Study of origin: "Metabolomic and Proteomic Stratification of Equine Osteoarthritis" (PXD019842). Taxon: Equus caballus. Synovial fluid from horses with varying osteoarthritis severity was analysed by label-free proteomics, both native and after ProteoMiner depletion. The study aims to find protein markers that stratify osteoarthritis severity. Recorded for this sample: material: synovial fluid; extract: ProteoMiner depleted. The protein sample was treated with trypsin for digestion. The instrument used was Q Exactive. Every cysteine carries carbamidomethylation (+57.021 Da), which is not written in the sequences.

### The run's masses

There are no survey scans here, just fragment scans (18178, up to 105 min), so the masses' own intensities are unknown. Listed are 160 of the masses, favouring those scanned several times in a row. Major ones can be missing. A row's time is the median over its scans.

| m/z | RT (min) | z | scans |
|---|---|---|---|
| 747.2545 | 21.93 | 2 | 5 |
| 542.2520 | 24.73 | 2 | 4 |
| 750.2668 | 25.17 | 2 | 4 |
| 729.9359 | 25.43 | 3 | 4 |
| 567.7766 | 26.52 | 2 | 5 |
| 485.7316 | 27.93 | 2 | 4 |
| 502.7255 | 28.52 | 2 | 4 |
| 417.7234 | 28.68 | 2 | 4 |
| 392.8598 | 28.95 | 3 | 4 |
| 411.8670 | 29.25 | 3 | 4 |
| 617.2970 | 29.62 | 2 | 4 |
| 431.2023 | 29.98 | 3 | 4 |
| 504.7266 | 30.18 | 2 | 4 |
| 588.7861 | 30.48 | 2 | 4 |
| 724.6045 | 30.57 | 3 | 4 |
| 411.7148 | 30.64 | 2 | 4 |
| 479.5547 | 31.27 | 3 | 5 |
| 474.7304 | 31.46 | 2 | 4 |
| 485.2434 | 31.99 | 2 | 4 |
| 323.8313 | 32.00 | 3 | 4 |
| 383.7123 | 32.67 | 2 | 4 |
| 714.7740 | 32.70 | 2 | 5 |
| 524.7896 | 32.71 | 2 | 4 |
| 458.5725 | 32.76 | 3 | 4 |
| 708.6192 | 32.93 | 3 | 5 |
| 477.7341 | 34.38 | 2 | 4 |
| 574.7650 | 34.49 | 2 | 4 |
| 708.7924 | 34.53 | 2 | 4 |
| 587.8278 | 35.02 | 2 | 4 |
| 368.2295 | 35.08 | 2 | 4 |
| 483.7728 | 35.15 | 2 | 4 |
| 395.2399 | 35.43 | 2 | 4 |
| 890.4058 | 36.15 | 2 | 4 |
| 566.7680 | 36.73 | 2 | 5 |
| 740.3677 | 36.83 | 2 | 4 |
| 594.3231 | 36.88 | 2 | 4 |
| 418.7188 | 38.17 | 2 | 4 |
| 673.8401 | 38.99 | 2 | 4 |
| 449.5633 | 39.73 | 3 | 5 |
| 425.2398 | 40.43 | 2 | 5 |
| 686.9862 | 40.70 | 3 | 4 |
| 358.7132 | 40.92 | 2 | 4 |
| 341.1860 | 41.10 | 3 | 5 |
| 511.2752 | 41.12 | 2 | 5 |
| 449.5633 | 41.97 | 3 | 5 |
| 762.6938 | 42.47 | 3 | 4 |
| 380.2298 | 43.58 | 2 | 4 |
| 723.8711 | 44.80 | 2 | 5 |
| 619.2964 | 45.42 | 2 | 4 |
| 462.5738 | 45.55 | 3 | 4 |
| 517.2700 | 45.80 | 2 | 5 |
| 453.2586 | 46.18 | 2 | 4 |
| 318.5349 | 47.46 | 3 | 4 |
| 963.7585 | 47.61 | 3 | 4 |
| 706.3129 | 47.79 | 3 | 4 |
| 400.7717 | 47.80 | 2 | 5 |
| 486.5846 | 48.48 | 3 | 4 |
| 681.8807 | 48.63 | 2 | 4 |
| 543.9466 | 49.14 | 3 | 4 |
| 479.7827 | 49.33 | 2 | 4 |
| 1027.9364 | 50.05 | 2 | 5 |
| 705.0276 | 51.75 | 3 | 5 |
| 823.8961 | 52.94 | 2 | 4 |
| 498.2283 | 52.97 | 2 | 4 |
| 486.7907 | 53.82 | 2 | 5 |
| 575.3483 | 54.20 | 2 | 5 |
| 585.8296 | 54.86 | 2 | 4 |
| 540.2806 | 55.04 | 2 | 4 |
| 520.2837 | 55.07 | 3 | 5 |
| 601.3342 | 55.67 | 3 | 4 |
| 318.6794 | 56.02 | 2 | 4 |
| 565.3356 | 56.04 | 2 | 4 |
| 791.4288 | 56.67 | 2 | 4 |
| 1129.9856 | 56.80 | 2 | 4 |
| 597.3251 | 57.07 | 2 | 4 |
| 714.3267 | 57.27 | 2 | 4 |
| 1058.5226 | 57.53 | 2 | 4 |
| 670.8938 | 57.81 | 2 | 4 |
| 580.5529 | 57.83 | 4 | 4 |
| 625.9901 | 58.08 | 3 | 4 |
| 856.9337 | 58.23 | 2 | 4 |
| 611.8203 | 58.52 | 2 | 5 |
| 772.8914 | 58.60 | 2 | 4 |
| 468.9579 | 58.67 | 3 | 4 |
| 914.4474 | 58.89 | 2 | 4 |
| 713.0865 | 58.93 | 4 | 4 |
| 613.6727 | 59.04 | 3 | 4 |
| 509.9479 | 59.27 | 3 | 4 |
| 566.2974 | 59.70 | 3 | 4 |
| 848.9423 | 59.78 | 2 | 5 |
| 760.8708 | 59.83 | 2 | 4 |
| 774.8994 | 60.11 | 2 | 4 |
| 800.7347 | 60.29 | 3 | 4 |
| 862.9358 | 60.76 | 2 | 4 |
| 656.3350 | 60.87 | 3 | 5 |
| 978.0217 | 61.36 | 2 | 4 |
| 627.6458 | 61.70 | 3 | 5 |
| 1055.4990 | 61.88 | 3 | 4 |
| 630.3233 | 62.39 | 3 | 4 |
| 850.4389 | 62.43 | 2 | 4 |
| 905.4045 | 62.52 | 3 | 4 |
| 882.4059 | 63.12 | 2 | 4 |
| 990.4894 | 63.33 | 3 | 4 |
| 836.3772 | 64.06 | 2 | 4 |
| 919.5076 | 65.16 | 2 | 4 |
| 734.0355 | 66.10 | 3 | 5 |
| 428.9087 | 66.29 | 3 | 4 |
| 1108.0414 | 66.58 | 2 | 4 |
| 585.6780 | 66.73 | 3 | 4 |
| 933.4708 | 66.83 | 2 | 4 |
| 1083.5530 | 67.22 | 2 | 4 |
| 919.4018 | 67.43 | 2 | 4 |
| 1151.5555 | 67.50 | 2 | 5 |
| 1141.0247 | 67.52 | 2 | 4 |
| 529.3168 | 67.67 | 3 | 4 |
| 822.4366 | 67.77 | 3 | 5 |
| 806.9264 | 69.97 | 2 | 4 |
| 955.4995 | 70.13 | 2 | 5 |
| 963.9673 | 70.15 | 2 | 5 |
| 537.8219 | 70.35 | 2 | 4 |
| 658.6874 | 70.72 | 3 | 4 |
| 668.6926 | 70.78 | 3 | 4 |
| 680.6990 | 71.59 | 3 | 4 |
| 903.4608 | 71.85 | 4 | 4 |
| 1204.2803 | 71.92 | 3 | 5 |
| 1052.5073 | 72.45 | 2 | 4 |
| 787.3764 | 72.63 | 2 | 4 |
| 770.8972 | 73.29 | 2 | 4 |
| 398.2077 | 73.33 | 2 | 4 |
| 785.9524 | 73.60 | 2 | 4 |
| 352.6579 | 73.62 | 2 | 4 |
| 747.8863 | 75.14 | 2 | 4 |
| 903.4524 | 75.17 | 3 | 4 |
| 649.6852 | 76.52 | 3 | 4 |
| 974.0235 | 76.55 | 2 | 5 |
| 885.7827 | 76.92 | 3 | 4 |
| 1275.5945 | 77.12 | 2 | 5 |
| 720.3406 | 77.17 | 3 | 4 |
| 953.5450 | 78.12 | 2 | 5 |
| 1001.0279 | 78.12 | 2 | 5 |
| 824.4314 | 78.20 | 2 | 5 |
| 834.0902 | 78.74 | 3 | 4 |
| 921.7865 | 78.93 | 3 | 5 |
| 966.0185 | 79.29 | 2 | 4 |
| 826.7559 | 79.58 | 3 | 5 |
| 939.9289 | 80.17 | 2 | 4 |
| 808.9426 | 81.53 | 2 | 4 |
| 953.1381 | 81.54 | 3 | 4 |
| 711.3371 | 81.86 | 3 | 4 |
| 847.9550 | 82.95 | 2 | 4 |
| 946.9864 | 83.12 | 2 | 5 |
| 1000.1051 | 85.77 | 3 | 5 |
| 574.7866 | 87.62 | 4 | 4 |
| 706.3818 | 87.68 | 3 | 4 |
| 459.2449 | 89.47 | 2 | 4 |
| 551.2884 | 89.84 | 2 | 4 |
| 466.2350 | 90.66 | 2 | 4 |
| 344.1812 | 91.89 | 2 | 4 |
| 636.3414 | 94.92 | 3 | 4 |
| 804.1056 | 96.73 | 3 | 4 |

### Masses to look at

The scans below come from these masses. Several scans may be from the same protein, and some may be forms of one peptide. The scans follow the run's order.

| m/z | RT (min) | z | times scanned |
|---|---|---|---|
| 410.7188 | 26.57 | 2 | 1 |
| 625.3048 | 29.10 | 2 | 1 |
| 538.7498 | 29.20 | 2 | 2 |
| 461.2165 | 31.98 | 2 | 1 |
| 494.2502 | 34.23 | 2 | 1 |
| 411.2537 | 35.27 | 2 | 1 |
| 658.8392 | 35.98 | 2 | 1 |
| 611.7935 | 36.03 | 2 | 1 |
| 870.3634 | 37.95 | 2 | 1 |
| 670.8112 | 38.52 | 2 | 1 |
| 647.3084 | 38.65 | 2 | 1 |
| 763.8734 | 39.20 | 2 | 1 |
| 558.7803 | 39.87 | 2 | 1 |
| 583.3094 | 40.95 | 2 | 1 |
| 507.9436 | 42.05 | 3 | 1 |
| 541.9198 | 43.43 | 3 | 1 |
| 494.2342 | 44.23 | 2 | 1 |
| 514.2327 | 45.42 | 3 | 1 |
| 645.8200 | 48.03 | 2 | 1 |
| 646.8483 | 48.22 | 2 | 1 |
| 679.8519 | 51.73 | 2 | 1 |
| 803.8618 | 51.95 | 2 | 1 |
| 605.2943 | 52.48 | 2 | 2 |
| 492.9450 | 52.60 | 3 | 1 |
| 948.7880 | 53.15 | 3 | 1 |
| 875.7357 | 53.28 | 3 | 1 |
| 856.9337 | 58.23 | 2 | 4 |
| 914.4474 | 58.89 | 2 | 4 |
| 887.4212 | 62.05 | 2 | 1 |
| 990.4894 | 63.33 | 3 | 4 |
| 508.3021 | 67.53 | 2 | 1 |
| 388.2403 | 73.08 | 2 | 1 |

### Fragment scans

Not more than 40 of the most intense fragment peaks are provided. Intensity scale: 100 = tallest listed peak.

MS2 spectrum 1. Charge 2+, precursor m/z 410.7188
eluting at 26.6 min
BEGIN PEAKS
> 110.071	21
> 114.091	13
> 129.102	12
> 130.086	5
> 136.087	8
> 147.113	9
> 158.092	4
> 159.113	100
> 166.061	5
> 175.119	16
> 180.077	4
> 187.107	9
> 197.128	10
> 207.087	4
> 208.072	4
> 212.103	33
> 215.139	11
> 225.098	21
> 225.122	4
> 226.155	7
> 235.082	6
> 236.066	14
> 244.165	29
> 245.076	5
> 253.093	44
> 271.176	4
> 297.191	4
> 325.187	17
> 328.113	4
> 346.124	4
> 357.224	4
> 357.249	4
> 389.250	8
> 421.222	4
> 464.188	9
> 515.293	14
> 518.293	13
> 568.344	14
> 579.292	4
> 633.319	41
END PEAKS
Possible peptides:
#1 TTM(ox)NLPK	0.65
#2 SVDETLR via the M+1 peak	0.15
#3 other	0.20
Peaks accounted for (top candidate): y1-18 = 129.102 | y1-17 = 130.086 | y1 = 147.113 | y2-18 = 226.155 | y2 = 244.165 | y3 = 357.249 | b4 = 464.188

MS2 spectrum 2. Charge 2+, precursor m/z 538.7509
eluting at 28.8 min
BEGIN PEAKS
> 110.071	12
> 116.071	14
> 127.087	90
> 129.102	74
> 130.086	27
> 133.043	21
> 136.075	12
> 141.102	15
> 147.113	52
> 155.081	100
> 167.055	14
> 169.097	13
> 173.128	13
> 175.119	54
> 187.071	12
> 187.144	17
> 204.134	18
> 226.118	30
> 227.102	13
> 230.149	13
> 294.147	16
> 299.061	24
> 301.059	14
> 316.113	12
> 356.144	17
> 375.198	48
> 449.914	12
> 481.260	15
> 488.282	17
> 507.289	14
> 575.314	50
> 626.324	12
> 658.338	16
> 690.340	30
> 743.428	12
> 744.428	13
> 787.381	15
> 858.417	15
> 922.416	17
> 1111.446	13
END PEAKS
Possible peptides:
#1 GPAEADELM(ox)K	0.90
Peaks accounted for: a2 = 127.087 | y1-18 = 129.102 | y1-17 = 130.086 | y1 = 147.113 | b2 = 155.081 | b3 = 226.118 | y2-64 = 230.149 | y2 = 294.147 | int(EAD) = 316.113 | y6-64 = 658.338 | y7-64 = 787.381 | y8-64 = 858.417 | y8 = 922.416

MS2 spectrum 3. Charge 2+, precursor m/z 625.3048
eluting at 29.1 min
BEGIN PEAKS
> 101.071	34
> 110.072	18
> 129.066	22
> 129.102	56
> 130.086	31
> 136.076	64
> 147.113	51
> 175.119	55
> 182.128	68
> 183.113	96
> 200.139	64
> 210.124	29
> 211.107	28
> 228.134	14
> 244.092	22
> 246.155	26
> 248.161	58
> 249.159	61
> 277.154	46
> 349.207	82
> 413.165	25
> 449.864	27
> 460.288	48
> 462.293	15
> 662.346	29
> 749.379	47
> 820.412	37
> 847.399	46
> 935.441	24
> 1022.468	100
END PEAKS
Possible peptides:
#1 QVSDASSDLTAR	0.99
Peaks accounted for: a1 = 101.071 | y1 = 175.119 | a2 = 200.139 | b2-18 = 210.124 | b2-17 = 211.107 | b2 = 228.134 | y2 = 246.155 | b4-17 = 413.165 | y4 = 460.288 | y6 = 662.346 | y7 = 749.379 | y8 = 820.412 | y9 = 935.441 | y10 = 1022.468

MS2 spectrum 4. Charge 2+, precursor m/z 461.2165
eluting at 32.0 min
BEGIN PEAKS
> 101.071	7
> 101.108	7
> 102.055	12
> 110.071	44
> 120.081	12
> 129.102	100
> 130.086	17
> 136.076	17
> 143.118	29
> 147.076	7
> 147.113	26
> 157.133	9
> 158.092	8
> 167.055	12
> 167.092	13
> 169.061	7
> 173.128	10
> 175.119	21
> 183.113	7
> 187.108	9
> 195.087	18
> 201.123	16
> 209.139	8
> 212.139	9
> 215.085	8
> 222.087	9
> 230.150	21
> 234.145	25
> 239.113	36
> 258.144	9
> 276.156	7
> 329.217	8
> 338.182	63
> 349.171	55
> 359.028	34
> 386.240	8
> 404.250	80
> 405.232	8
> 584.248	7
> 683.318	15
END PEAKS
Possible peptides:
#1 THVMDYR	0.90
Peaks accounted for: imm. H = 110.071 | imm. Y = 136.076 | y1-17 = 158.092 | y1 = 175.119 | b2 = 239.113 | b3 = 338.182 | b5 = 584.248 | y5 = 683.318

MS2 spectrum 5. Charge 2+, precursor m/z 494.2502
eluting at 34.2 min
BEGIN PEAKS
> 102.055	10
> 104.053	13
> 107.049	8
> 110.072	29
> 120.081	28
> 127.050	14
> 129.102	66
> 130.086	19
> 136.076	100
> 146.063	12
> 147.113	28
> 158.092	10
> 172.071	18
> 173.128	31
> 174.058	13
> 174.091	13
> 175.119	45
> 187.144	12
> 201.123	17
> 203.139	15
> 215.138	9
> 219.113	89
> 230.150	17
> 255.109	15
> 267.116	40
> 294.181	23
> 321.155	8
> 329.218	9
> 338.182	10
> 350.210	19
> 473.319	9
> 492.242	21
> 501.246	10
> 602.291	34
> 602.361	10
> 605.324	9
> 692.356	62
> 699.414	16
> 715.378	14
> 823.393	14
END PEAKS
Possible peptides:
#1 GNTLTYYR	0.99
Peaks accounted for: imm. Y = 136.076 | y1-17 = 158.092 | b2 = 172.071 | y1 = 175.119 | b3-18 = 255.109 | y2-17 = 321.155 | y2 = 338.182 | y3 = 501.246 | y4 = 602.291 | y5 = 715.378

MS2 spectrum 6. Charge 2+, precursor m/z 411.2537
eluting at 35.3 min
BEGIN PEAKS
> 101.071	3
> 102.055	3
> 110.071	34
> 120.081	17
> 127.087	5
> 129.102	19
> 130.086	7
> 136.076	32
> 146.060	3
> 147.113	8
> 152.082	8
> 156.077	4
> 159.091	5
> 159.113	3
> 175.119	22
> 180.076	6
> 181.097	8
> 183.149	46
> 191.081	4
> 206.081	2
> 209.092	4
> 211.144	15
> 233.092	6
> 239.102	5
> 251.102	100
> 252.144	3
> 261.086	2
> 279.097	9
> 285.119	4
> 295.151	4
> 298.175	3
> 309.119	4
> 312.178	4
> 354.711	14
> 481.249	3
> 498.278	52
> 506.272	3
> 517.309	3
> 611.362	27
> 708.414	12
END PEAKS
Possible peptides:
#1 LPISVHR	0.98
Peaks accounted for: imm. H = 110.071 | y1 = 175.119 | a2 = 183.149 | b2 = 211.144 | y2-17 = 295.151 | int(PIS) = 298.175 | y2 = 312.178 | y6^2 = 354.711 | y4-17 = 481.249 | y4 = 498.278 | y5 = 611.362 | y6 = 708.414

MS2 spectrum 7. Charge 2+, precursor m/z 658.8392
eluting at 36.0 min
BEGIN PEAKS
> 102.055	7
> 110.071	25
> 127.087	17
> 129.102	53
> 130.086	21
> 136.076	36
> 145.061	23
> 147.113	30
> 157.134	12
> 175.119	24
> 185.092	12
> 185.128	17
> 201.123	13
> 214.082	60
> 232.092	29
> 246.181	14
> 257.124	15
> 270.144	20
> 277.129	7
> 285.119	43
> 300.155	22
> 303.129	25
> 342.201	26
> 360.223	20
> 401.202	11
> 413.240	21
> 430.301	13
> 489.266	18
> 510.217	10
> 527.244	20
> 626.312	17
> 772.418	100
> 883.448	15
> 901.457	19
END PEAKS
Possible peptides:
#1 SGSALEPSVENVK	0.99
Peaks accounted for: imm. E = 102.055 | y1-18 = 129.102 | y1-17 = 130.086 | b2 = 145.061 | y1 = 147.113 | int(AL-28) = 157.134 | int(PS) = 185.092 | int(AL) = 185.128 | b3-18 = 214.082 | b3 = 232.092 | y2 = 246.181 | b4-18 = 285.119 | b4 = 303.129 | y3 = 360.223 | int(SALE) = 401.202 | y4 = 489.266 | b6-18 = 527.244 | int(PSVENV) = 626.312 | y7 = 772.418 | y8-18 = 883.448 | y8 = 901.457

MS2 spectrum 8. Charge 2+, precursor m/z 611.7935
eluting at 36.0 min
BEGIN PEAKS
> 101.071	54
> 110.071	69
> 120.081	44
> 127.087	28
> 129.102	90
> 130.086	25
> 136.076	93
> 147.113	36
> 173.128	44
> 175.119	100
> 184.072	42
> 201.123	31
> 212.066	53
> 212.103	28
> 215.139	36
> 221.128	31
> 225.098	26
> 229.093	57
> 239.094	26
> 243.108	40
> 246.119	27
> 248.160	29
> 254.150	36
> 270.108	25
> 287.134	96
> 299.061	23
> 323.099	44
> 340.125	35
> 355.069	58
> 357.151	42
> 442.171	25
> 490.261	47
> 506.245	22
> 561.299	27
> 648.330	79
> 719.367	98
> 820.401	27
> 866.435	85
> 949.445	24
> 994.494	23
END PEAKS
Possible peptides:
#1 NNQFASASLDR	0.99
Peaks accounted for: imm. Q = 101.071 | imm. F = 120.081 | y1 = 175.119 | b2-17 = 212.066 | b2 = 229.093 | b3-17 = 340.125 | b3 = 357.151 | y4 = 490.261 | y5 = 561.299 | y6 = 648.330 | y7 = 719.367 | y8 = 866.435 | y9 = 994.494

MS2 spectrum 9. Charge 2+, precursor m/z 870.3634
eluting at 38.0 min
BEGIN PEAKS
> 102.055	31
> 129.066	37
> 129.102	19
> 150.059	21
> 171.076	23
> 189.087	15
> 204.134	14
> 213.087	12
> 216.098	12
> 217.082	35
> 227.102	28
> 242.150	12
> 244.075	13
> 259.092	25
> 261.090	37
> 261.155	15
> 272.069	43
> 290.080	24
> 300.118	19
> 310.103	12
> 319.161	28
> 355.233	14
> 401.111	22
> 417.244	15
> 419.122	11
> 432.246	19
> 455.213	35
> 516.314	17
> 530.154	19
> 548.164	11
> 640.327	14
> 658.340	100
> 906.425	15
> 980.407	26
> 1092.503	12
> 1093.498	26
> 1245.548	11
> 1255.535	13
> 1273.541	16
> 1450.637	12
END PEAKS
Possible peptides:
#1 ECEEVIRNGGETSEM	0.99
Peaks accounted for: a1 = 102.055 | y1 = 150.059 | y2-18 = 261.090 | b2-18 = 272.069 | b2 = 290.080 | b3-18 = 401.111 | b3 = 419.122 | b4-18 = 530.154 | b4 = 548.164 | y9 = 980.407 | y10 = 1093.498 | a11 = 1245.548 | b11-18 = 1255.535 | b11 = 1273.541 | y13 = 1450.637

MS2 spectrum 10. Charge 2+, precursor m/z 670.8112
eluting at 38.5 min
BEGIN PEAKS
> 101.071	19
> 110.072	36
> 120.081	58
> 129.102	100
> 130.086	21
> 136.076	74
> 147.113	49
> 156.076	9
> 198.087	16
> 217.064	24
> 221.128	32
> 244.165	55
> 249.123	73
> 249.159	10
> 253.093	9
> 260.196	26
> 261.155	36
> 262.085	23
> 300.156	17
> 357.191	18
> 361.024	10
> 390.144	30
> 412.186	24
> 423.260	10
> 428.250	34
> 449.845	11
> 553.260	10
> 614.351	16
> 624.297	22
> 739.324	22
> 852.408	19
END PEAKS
Possible peptides:
#1 M(ox)NQVLDAYENK	0.99
Peaks accounted for: imm. Q = 101.071 | y1-18 = 129.102 | y1-17 = 130.086 | imm. Y = 136.076 | y1 = 147.113 | b2-64 = 198.087 | y2 = 261.155 | b2 = 262.085 | int(LDA) = 300.156 | b3 = 390.144 | y4 = 553.260 | y5 = 624.297 | y6 = 739.324 | y7 = 852.408

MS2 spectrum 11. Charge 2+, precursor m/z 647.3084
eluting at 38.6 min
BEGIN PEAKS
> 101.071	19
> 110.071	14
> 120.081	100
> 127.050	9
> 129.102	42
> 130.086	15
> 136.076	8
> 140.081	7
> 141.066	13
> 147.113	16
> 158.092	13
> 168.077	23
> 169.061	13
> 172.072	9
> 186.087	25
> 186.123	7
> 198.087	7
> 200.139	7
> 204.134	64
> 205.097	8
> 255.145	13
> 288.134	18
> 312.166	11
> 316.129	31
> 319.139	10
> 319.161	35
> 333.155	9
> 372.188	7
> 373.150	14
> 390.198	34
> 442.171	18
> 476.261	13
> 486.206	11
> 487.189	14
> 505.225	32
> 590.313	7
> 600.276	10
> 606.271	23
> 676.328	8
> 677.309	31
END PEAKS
Possible peptides:
#1 QGFGNIATN(deam)ADGK	0.99
Peaks accounted for: a1 = 101.071 | imm. F = 120.081 | y1-18 = 129.102 | y1-17 = 130.086 | y1 = 147.113 | a2 = 158.092 | b2-18 = 168.077 | b2-17 = 169.061 | int(GN) = 172.072 | b2 = 186.087 | y2-18 = 186.123 | y2 = 204.134 | int(GF) = 205.097 | b3-17 = 316.129 | int(FGN) = 319.139 | y3 = 319.161 | b3 = 333.155 | y4-18 = 372.188 | b4-17 = 373.150 | y4 = 390.198 | b5-18 = 486.206 | b5-17 = 487.189 | y5 = 505.225 | b6-17 = 600.276 | y6 = 606.271 | y7 = 677.309

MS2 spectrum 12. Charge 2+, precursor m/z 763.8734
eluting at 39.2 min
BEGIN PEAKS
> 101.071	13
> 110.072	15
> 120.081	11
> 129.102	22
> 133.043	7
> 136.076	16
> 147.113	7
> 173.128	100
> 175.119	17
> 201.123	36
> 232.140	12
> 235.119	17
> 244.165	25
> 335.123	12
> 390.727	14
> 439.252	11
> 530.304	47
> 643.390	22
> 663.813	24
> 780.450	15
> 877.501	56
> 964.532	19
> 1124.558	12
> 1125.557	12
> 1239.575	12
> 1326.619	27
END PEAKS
Possible peptides:
#1 TVSDCSPHIANIGR	0.99
Peaks accounted for: imm. H = 110.072 | imm. C(cam) = 133.043 | a2 = 173.128 | y1 = 175.119 | b2 = 201.123 | y2 = 232.140 | int(PH) = 235.119 | y7^2 = 390.727 | y8^2 = 439.252 | y5 = 530.304 | y6 = 643.390 | y12^2 = 663.813 | y7 = 780.450 | y8 = 877.501 | y9 = 964.532 | y10 = 1124.558 | y10 isotope = 1125.557 | y12 = 1326.619

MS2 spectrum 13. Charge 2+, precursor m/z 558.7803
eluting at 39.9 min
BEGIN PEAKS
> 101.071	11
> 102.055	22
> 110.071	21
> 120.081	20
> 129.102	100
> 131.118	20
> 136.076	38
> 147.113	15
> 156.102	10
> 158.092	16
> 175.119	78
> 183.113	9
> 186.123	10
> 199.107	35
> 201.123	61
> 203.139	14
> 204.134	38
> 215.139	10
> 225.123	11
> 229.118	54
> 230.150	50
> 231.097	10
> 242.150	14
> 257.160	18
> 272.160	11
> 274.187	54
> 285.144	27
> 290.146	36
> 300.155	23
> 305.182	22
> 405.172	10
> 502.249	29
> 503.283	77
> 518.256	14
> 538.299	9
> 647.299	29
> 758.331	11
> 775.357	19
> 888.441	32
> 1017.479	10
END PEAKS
Possible peptides:
#1 DLLEQLDDR	0.95
#2 DLLQELDDR	0.05
Peaks accounted for (top candidate): imm. Q = 101.071 | imm. E = 102.055 | y1-17 = 158.092 | y1 = 175.119 | a2 = 201.123 | b2 = 229.118 | y2 = 290.146 | y3 = 405.172 | y4 = 518.256 | y6-17 = 758.331 | y6 = 775.357 | y7 = 888.441

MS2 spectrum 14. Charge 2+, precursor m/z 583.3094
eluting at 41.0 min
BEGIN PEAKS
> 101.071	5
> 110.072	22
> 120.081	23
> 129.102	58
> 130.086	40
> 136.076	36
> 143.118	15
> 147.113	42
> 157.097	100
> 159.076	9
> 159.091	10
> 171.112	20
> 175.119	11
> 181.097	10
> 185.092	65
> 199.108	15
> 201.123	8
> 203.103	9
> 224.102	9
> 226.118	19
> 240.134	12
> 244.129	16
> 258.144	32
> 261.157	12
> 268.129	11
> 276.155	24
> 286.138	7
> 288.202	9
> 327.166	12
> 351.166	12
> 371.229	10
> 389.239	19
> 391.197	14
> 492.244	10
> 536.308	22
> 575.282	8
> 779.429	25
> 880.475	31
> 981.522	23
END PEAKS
Possible peptides:
#1 SPTTGSVFIEK	0.99
Peaks accounted for: imm. F = 120.081 | y1-18 = 129.102 | y1-17 = 130.086 | y1 = 147.113 | a2 = 157.097 | int(TG) = 159.076 | int(PT-28) = 171.112 | int(PT-18) = 181.097 | b2 = 185.092 | int(PT) = 199.108 | int(TT) = 203.103 | int(GSV-18) = 226.118 | int(GSV) = 244.129 | a3 = 258.144 | int(FI) = 261.157 | b3-18 = 268.129 | y2 = 276.155 | b3 = 286.138 | y3-18 = 371.229 | y3 = 389.239 | int(GSVF) = 391.197 | y4 = 536.308 | y7 = 779.429 | y8 = 880.475 | y9 = 981.522

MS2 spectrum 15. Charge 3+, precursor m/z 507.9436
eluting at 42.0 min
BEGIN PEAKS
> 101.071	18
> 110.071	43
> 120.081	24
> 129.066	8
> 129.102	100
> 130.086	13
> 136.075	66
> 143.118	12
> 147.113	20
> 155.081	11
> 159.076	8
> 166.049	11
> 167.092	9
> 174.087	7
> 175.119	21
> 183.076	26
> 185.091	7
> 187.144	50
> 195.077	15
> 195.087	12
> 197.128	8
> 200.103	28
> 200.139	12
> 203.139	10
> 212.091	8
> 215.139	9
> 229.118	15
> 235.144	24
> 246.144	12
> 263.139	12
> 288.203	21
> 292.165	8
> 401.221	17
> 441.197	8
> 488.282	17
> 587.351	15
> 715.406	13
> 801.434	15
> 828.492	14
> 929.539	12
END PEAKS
Possible peptides:
#1 AQAQGHTLQVAELR	0.99
Peaks accounted for: imm. Q = 101.071 | imm. H = 110.071 | y1 = 175.119 | b2-17 = 183.076 | b2 = 200.103 | y2 = 288.203 | y4 = 488.282 | y5 = 587.351 | y6 = 715.406 | y7 = 828.492 | y8 = 929.539

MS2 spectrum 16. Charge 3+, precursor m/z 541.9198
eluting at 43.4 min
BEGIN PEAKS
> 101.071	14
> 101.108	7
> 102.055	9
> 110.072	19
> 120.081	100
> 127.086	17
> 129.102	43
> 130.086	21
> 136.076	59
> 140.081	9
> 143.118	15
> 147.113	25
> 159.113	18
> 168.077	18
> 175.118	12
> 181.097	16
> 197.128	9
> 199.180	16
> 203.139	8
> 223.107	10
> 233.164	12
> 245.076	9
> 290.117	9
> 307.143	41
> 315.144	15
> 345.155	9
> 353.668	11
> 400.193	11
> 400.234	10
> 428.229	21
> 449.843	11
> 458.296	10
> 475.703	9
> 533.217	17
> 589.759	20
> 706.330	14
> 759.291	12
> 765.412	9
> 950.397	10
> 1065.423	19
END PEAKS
Possible peptides:
#1 QGFLIDEDQRDCK	0.99
Peaks accounted for: a1 = 101.071 | imm. K = 101.108 | imm. E = 102.055 | imm. F = 120.081 | y1-18 = 129.102 | y1-17 = 130.086 | y1 = 147.113 | b2-18 = 168.077 | int(DE) = 245.076 | y2-17 = 290.117 | y2 = 307.143 | b3-18 = 315.144 | y5-17^2 = 345.155 | y5^2 = 353.668 | int(DQR) = 400.193 | b4-18 = 428.229 | y7^2 = 475.703 | y8^2 = 533.217 | y9^2 = 589.759 | y5 = 706.330 | y7 = 950.397 | y8 = 1065.423

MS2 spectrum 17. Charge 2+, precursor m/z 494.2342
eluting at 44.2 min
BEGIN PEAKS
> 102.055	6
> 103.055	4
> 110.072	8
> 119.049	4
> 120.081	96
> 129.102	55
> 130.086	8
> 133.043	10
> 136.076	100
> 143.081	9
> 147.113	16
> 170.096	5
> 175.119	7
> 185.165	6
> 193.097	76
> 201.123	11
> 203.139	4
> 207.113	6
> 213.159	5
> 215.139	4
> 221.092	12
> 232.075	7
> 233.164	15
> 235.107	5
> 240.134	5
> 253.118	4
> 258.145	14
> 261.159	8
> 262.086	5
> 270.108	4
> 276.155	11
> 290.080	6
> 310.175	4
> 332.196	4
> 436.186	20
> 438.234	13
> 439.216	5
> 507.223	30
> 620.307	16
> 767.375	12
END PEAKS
Possible peptides:
#1 GYFLACEK	0.99
Peaks accounted for: imm. E = 102.055 | imm. F = 120.081 | y1-18 = 129.102 | y1-17 = 130.086 | imm. C(cam) = 133.043 | imm. Y = 136.076 | y1 = 147.113 | a2 = 193.097 | b2 = 221.092 | int(AC) = 232.075 | int(FL-28) = 233.164 | y2-18 = 258.145 | int(FL) = 261.159 | int(CE-28) = 262.086 | y2 = 276.155 | int(CE) = 290.080 | int(FLA) = 332.196 | y3 = 436.186 | y4 = 507.223 | y5 = 620.307 | y6 = 767.375

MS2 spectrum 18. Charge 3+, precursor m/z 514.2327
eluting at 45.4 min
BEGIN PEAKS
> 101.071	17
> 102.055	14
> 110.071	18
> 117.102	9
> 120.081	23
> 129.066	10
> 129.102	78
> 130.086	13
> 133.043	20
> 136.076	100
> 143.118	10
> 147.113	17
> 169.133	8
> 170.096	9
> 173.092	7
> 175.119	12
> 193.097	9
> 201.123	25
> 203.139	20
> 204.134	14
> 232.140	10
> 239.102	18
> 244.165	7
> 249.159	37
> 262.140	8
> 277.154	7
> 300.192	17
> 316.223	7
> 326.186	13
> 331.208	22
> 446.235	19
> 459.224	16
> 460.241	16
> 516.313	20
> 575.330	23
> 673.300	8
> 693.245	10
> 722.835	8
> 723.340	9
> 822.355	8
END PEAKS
Possible peptides:
#1 SRCECICPVGFR	0.65
#2 other	0.35
Peaks accounted for: imm. E = 102.055 | imm. F = 120.081 | imm. C(cam) = 133.043 | y1 = 175.119 | y5 = 575.330 | b5 = 693.245

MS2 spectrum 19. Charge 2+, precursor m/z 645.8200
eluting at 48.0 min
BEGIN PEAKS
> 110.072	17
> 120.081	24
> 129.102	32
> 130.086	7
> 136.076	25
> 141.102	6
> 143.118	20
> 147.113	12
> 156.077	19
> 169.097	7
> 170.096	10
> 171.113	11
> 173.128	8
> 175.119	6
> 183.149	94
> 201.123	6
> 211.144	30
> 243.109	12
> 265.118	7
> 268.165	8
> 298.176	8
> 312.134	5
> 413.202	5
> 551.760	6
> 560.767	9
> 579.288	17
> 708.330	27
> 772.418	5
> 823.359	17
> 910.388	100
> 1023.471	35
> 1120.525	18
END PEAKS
Possible peptides:
#1 VAPLSDEFREGA	0.99
Peaks accounted for: imm. F = 120.081 | int(AP-28) = 141.102 | a2 = 143.118 | int(AP) = 169.097 | b2 = 171.113 | int(LS-28) = 173.128 | int(PL-28) = 183.149 | int(LS) = 201.123 | int(PL) = 211.144 | b3 = 268.165 | int(PLS) = 298.176 | int(PLSD) = 413.202 | y10-18^2 = 551.760 | y10^2 = 560.767 | y5 = 579.288 | y6 = 708.330 | y7 = 823.359 | y8 = 910.388 | y9 = 1023.471 | y10 = 1120.525

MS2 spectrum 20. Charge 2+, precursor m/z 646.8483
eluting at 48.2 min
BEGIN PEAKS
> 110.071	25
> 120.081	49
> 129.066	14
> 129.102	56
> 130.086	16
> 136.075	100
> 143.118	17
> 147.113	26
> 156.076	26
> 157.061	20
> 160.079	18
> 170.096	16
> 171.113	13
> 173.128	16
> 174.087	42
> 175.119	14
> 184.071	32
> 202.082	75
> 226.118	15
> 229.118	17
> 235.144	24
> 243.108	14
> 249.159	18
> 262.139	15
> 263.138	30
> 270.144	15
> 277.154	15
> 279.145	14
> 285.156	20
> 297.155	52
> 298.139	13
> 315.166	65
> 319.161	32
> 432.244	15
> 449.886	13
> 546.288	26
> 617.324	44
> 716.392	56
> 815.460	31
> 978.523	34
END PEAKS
Possible peptides:
#1 NSIYVVANIGDK	0.99
Peaks accounted for: y1-18 = 129.102 | y1-17 = 130.086 | imm. Y = 136.075 | int(VA-28) = 143.118 | y1 = 147.113 | int(VA) = 171.113 | a2 = 174.087 | b2-18 = 184.071 | b2 = 202.082 | int(YV-28) = 235.144 | int(IY-28) = 249.159 | y2 = 262.139 | int(YV) = 263.138 | int(IY) = 277.154 | int(VAN) = 285.156 | b3-18 = 297.155 | b3-17 = 298.139 | b3 = 315.166 | y3 = 319.161 | y4 = 432.244 | y5 = 546.288 | y6 = 617.324 | y7 = 716.392 | y8 = 815.460 | y9 = 978.523

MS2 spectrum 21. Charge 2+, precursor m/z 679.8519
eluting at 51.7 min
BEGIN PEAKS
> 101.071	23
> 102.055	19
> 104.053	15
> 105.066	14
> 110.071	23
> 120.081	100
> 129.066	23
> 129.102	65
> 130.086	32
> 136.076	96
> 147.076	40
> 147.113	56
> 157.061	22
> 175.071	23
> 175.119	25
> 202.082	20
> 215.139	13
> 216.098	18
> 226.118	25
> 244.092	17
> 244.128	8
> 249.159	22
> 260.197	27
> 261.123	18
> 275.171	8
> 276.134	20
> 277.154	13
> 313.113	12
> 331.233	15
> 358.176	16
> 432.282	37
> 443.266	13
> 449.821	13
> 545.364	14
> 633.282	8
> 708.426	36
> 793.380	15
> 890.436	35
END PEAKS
Possible peptides:
#1 SSSNFQYITALK	0.99
Peaks accounted for: imm. Q = 101.071 | imm. F = 120.081 | y1-18 = 129.102 | y1-17 = 130.086 | imm. Y = 136.076 | a2 = 147.076 | y1 = 147.113 | b2-18 = 157.061 | b2 = 175.071 | int(SN) = 202.082 | int(IT) = 215.139 | b3-18 = 244.092 | int(YI-28) = 249.159 | y2 = 260.197 | int(FQ) = 276.134 | int(YI) = 277.154 | y3 = 331.233 | y4 = 432.282 | y5 = 545.364 | y6 = 708.426

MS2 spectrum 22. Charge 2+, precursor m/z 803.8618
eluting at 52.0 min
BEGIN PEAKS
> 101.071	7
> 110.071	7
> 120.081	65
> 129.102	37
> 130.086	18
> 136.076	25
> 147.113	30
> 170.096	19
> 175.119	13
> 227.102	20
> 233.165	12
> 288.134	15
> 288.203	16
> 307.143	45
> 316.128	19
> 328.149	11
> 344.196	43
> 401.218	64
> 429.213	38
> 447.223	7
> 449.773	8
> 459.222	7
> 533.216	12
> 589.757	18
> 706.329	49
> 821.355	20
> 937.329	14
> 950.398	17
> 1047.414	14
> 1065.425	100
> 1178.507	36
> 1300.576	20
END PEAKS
Relative to scan 16, the neutral mass is about 17.03 Da lighter. Recurring here: scan 16's y1, y2, y5, y7, y8, y8^2 and y9^2.
Possible peptides:
#1 (pyro)-QGFLIDEDQRDCK	0.99
Peaks accounted for: imm. Q = 101.071 | imm. F = 120.081 | y1-18 = 129.102 | y1-17 = 130.086 | y1 = 147.113 | a3 = 288.134 | y2 = 307.143 | b3 = 316.128 | a4 = 401.218 | b4 = 429.213 | y8^2 = 533.216 | y9^2 = 589.757 | y5 = 706.329 | y6 = 821.355 | y7 = 950.398 | y8-18 = 1047.414 | y8 = 1065.425 | y9 = 1178.507 | b11 = 1300.576

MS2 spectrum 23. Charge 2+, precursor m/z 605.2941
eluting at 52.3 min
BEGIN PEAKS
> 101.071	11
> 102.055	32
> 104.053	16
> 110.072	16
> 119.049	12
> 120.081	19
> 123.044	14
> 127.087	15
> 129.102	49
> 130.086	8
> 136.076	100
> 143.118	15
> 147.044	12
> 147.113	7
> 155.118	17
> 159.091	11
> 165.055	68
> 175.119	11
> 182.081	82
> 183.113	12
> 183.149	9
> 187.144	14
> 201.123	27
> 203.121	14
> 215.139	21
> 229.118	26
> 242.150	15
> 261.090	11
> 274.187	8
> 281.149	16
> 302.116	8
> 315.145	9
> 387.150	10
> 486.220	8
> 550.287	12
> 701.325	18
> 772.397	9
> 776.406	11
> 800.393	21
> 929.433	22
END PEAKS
Possible peptides:
#1 KWQEEVEVY	0.99
Peaks accounted for: imm. Q = 101.071 | imm. E = 102.055 | imm. Y = 136.076 | imm. W = 159.091 | y1 = 182.081 | y2 = 281.149 | int(QEE) = 387.150 | int(QEEV) = 486.220 | b5 = 701.325 | a6 = 772.397 | b6 = 800.393 | b7 = 929.433

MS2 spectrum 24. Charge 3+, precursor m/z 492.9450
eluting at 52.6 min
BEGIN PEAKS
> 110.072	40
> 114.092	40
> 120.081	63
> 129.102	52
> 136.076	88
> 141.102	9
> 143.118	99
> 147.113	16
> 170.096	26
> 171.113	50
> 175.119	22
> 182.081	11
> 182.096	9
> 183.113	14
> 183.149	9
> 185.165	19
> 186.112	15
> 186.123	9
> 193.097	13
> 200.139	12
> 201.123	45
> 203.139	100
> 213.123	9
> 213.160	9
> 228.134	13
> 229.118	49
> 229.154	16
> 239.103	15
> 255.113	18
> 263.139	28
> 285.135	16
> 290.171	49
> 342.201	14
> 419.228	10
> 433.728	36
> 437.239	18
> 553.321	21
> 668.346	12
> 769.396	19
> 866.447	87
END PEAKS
Possible peptides:
#1 AVLDIVPTDIHQR	0.99
Peaks accounted for: imm. H = 110.072 | a2 = 143.118 | b2 = 171.113 | y1 = 175.119 | int(LDI) = 342.201 | y7^2 = 433.728 | y4 = 553.321 | y5 = 668.346 | y6 = 769.396 | y7 = 866.447

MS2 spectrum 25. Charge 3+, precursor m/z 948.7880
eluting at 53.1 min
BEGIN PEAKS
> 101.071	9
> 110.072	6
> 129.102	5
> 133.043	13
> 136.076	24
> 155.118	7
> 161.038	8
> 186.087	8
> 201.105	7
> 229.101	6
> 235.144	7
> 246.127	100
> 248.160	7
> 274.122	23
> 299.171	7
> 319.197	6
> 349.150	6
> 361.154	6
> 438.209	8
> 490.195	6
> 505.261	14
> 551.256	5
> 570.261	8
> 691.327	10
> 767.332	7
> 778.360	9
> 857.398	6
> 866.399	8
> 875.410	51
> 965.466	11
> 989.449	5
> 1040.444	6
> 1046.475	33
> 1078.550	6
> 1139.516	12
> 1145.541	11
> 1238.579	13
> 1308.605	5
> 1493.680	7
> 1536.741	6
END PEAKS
Possible peptides:
#1 CISEVQADHVVLGQYVGNPSGEGEATK	0.99
Peaks accounted for: imm. Q = 101.071 | imm. H = 110.072 | y1-18 = 129.102 | a1 = 133.043 | imm. Y = 136.076 | int(GQ) = 186.087 | a2 = 246.127 | y2 = 248.160 | b2 = 274.122 | int(VQA) = 299.171 | y3 = 319.197 | int(GQY) = 349.150 | b3 = 361.154 | y9^2 = 438.209 | b4 = 490.195 | y5 = 505.261 | b10^2 = 570.261 | y7 = 691.327 | y8 = 778.360 | y9-18 = 857.398 | y9 = 875.410 | y10 = 989.449 | b9 = 1040.444 | y11 = 1046.475 | b10 = 1139.516 | y12 = 1145.541 | b11 = 1238.579 | y13 = 1308.605 | y15 = 1493.680 | b14 = 1536.741

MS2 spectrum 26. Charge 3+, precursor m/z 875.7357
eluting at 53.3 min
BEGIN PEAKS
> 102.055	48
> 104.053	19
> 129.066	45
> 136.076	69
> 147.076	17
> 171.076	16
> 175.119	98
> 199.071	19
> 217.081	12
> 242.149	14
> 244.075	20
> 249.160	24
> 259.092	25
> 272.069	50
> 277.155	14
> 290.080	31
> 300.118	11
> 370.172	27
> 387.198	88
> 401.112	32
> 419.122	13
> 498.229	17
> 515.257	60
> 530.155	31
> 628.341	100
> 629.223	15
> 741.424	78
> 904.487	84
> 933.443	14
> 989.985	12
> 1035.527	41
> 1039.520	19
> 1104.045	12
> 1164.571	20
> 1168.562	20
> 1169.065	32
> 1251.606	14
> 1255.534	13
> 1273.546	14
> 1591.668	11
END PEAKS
Compared with scan 9, the neutral mass is about 885.47 Da heavier. The peaks in common include scan 9's b2, b3 and b11. Shifted by that mass: that scan's y1 to 1035.527 (y8 here).
Possible peptides:
#1 ECEEVIRNGGETSEMYLIQPDR	0.99
Peaks accounted for: a1 = 102.055 | imm. M = 104.053 | imm. Y = 136.076 | y1 = 175.119 | int(SE-18) = 199.071 | int(SE) = 217.081 | int(IQ) = 242.149 | int(YL-28) = 249.160 | int(EE) = 259.092 | b2-18 = 272.069 | int(YL) = 277.155 | b2 = 290.080 | y3-17 = 370.172 | y3 = 387.198 | b3-18 = 401.112 | b3 = 419.122 | y4-17 = 498.229 | y4 = 515.257 | b4-18 = 530.155 | y5 = 628.341 | b5-18 = 629.223 | y6 = 741.424 | y7 = 904.487 | y16^2 = 933.443 | y17^2 = 989.985 | y8 = 1035.527 | y18^2 = 1039.520 | y19^2 = 1104.045 | y9 = 1164.571 | y20^2 = 1168.562 | y20^2 isotope = 1169.065 | y10 = 1251.606 | b11-18 = 1255.534 | b11 = 1273.546

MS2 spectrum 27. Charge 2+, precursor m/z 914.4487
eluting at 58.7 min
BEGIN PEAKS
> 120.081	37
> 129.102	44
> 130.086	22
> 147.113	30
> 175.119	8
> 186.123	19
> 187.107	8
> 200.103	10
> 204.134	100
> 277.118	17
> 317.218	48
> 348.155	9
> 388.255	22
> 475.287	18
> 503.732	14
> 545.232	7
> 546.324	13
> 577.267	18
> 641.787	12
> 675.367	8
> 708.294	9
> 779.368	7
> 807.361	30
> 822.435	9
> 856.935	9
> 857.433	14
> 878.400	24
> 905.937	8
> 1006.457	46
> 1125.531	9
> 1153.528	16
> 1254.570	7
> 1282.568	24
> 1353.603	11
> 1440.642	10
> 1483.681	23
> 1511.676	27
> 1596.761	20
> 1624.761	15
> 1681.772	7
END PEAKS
Possible peptides:
#1 DSGREYVAQFEASALGK	0.99
Peaks accounted for: imm. F = 120.081 | y1-18 = 129.102 | y1-17 = 130.086 | y1 = 147.113 | y2-18 = 186.123 | y2-17 = 187.107 | int(AQ) = 200.103 | y2 = 204.134 | int(FE) = 277.118 | y3 = 317.218 | int(FEA) = 348.155 | y4 = 388.255 | y5 = 475.287 | b9^2 = 503.732 | b5 = 545.232 | y6 = 546.324 | b10^2 = 577.267 | b11^2 = 641.787 | y7 = 675.367 | b6 = 708.294 | a7 = 779.368 | b7 = 807.361 | y8 = 822.435 | y16^2 = 856.935 | y16^2 isotope = 857.433 | b8 = 878.400 | parent-17^2 = 905.937 | b9 = 1006.457 | a10 = 1125.531 | b10 = 1153.528 | a11 = 1254.570 | b11 = 1282.568 | b12 = 1353.603 | b13 = 1440.642 | a14 = 1483.681 | b14 = 1511.676 | a15 = 1596.761 | b15 = 1624.761 | b16 = 1681.772

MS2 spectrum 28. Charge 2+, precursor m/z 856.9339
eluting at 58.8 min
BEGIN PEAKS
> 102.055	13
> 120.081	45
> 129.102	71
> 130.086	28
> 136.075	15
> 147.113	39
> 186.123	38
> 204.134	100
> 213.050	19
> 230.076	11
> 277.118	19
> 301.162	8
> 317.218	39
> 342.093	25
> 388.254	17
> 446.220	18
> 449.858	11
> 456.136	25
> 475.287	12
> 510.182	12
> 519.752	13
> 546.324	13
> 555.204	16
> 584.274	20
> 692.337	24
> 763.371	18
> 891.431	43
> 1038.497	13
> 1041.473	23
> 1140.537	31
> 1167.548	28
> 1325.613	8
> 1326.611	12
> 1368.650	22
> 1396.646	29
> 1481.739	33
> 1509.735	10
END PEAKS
Compared with scan 27, the neutral mass is about 115.03 Da lighter. Recurring here: that scan's y1, y2, y3, y4, y5 and y6. Moved by the same mass, divided by the ion's charge: scan 27's b7 to 692.337 (b6 here), b8 to 763.371 (b7 here), b9 to 891.431 (b8 here), b9^2 to 446.220 (b8^2 here), b10 to 1038.497 (b9 here).
Possible peptides:
#1 SGREYVAQFEASALGK	0.99
Peaks accounted for: imm. E = 102.055 | imm. F = 120.081 | y1-18 = 129.102 | y1-17 = 130.086 | imm. Y = 136.075 | y1 = 147.113 | y2-18 = 186.123 | y2 = 204.134 | int(FE) = 277.118 | b3 = 301.162 | y3 = 317.218 | y4 = 388.254 | b8^2 = 446.220 | y5 = 475.287 | b9^2 = 519.752 | y6 = 546.324 | b10^2 = 584.274 | b6 = 692.337 | b7 = 763.371 | b8 = 891.431 | b9 = 1038.497 | b10 = 1167.548 | b12 = 1325.613 | b12 isotope = 1326.611 | a13 = 1368.650 | b13 = 1396.646 | a14 = 1481.739 | b14 = 1509.735

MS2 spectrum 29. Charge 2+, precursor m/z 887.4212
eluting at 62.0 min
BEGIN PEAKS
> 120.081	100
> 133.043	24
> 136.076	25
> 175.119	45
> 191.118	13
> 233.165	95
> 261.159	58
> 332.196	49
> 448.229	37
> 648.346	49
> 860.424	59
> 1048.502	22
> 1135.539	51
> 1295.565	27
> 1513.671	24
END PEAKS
Possible peptides:
#1 FIAFCSSTPDTVSWR	0.99
Peaks accounted for: imm. F = 120.081 | imm. C(cam) = 133.043 | y1 = 175.119 | a2 = 233.165 | b2 = 261.159 | b3 = 332.196 | y3 = 448.229 | y5 = 648.346 | y7 = 860.424 | y9 = 1048.502 | y10 = 1135.539 | y11 = 1295.565 | y13 = 1513.671

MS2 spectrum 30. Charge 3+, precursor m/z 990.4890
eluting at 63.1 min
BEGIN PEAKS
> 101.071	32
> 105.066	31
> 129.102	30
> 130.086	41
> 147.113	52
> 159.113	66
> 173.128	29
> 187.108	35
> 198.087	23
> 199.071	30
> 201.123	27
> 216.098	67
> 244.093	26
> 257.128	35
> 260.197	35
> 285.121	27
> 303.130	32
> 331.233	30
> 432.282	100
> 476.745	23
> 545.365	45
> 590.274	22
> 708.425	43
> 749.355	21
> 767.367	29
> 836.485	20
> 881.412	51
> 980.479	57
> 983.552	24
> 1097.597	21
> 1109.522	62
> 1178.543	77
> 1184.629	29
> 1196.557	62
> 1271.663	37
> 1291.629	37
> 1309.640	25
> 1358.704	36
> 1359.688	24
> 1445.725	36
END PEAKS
Relative to scan 21, this peptide measures about 1610.76 Da heavier. Recurring here: that scan's y1, y2, y3, y4, y5 and y6.
Possible peptides:
#1 SVNELSHNVESISQSSSSNFQYITALK	0.99
Peaks accounted for: imm. Q = 101.071 | y1-18 = 129.102 | y1-17 = 130.086 | y1 = 147.113 | a2 = 159.113 | int(LS-28) = 173.128 | b2 = 187.108 | int(SQ-18) = 198.087 | int(LS) = 201.123 | int(SQ) = 216.098 | int(NE) = 244.093 | y2 = 260.197 | int(SQS-18) = 285.121 | int(SQS) = 303.130 | y3 = 331.233 | y4 = 432.282 | y5 = 545.365 | y6 = 708.425 | b7-18 = 749.355 | b7 = 767.367 | y7 = 836.485 | b8 = 881.412 | b9 = 980.479 | y8 = 983.552 | y9 = 1097.597 | b10 = 1109.522 | b11-18 = 1178.543 | y10 = 1184.629 | b11 = 1196.557 | y11 = 1271.663 | b12-18 = 1291.629 | b12 = 1309.640 | y12 = 1358.704 | y13 = 1445.725

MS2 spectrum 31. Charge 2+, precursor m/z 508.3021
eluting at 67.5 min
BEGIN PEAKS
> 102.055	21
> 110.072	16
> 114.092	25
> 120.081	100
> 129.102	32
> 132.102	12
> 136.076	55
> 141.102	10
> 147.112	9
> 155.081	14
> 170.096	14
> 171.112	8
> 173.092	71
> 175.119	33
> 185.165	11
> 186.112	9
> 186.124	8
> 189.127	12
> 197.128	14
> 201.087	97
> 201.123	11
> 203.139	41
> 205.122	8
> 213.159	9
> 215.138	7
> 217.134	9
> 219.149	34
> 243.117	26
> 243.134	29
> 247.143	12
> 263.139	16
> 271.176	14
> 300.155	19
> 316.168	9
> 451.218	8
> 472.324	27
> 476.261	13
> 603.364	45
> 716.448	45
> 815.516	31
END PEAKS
Possible peptides:
#1 AEVLMALLR	0.99
Peaks accounted for: imm. E = 102.055 | a2 = 173.092 | y1 = 175.119 | b2 = 201.087 | y2-17 = 271.176 | b3 = 300.155 | int(LMA) = 316.168 | y4 = 472.324 | y5 = 603.364 | y6 = 716.448 | y7 = 815.516

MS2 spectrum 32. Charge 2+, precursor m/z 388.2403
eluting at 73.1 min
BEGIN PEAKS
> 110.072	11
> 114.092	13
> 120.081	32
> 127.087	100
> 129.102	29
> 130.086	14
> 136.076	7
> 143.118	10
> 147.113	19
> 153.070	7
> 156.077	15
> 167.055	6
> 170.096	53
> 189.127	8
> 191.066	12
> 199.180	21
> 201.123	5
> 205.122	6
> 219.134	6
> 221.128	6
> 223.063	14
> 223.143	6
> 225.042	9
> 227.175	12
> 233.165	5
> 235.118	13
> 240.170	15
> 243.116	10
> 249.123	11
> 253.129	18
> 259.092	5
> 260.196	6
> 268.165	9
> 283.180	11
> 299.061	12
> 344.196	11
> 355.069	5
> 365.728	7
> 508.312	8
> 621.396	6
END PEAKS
Possible peptides:
#1 PGLTFLK	0.65
#2 other	0.35
Peaks accounted for: imm. F = 120.081 | a2 = 127.087 | y1-18 = 129.102 | y1-17 = 130.086 | y1 = 147.113 | a3 = 240.170 | y2 = 260.196 | b3 = 268.165 | y4 = 508.312 | y5 = 621.396

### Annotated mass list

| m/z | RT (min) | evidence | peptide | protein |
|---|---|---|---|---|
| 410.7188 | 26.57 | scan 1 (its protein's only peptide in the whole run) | TTM(ox)NLPK (uncertain) | RMDN2, if the peptide is right (rests on one peptide) |
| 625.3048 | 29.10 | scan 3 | QVSDASSDLTAR | VNN1 |
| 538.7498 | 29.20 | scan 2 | GPAEADELM(ox)K | G6PD |
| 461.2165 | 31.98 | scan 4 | THVMDYR | PSME2 |
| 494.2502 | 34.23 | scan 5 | GNTLTYYR | C9 |
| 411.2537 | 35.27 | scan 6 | LPISVHR | C4a anaphylatoxin (A0A9L0R7H5) |
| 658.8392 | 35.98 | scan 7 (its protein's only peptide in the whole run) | SGSALEPSVENVK | PPM1B (rests on one peptide) |
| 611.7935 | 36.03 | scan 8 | NNQFASASLDR | COPB2 |
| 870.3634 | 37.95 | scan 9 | ECEEVIRNGGETSEM | FGB |
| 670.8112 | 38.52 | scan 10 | M(ox)NQVLDAYENK | WARS1 |
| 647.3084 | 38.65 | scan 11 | QGFGNIATN(deam)ADGK | FGB |
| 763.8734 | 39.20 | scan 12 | TVSDCSPHIANIGR | CAPZB |
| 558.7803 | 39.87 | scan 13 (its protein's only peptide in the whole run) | DLLEQLDDR | TRIM65 (rests on one peptide) |
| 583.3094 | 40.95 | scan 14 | SPTTGSVFIEK | CASP1 |
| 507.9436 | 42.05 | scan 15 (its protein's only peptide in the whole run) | AQAQGHTLQVAELR | ALDH16A1 (rests on one peptide) |
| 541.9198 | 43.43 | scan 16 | QGFLIDEDQRDCK | GVIN1 |
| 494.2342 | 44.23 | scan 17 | GYFLACEK | IL18 |
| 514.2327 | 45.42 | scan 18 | SRCECICPVGFR (uncertain) | C8B, if the peptide is right |
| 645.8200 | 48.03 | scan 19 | VAPLSDEFREGA | APOA1 |
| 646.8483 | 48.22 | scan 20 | NSIYVVANIGDK | VNN1 |
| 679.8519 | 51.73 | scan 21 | SSSNFQYITALK | FGB |
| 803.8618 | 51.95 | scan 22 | (pyro)-QGFLIDEDQRDCK | GVIN1 |
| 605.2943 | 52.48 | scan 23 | KWQEEVEVY | APOA1 |
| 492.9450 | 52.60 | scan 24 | AVLDIVPTDIHQR | FBP1 |
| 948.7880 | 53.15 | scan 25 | CISEVQADHVVLGQYVGNPSGEGEATK | G6PD |
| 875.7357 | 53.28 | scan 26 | ECEEVIRNGGETSEMYLIQPDR | FGB |
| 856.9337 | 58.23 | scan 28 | SGREYVAQFEASALGK | APOA1 |
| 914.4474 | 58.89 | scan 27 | DSGREYVAQFEASALGK | APOA1 |
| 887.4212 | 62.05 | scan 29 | FIAFCSSTPDTVSWR | CASP1 |
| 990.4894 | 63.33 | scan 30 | SVNELSHNVESISQSSSSNFQYITALK | FGB |
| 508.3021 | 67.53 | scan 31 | AEVLMALLR | GVIN1 |
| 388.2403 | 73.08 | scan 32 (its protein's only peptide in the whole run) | PGLTFLK (uncertain) | PPP2R3A, if the peptide is right (rests on one peptide) |

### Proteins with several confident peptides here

- Scans 2 and 25: 2 peptides of Glucose-6-phosphate 1-dehydrogenase (G6PD, F7DMG5). These scans cover residues 334-360 and 528-537 of its 555 residues.
- Scans 3 and 20: 2 peptides of Pantetheinase (VNN1, F6Z129). These scans cover residues 132-143 and 485-496 of its 516 residues.
- Scans 9, 11, 21, 26 and 30: 5 peptides of Fibrinogen beta chain (FGB, F6PH38). These scans cover residues 130-156, 244-265 and 305-317 of its 495 residues.
- Scans 14 and 29: 2 peptides of Caspase-1 (CASP1, Q9TV13). These scans cover residues 328-353 of its 405 residues.
- Scans 16, 22 and 31: 2 peptides of Interferon-induced very large GTPase 1-like protein (GVIN1, L7MRH6). These scans cover residues 206-218 and 224-232 of its 290 residues.
- Scans 23, 27 and 28: 3 peptides of Apolipoprotein A-I (APOA1, A0A9L0RR06). These scans cover residues 47-63 and 130-138 of its 251 residues.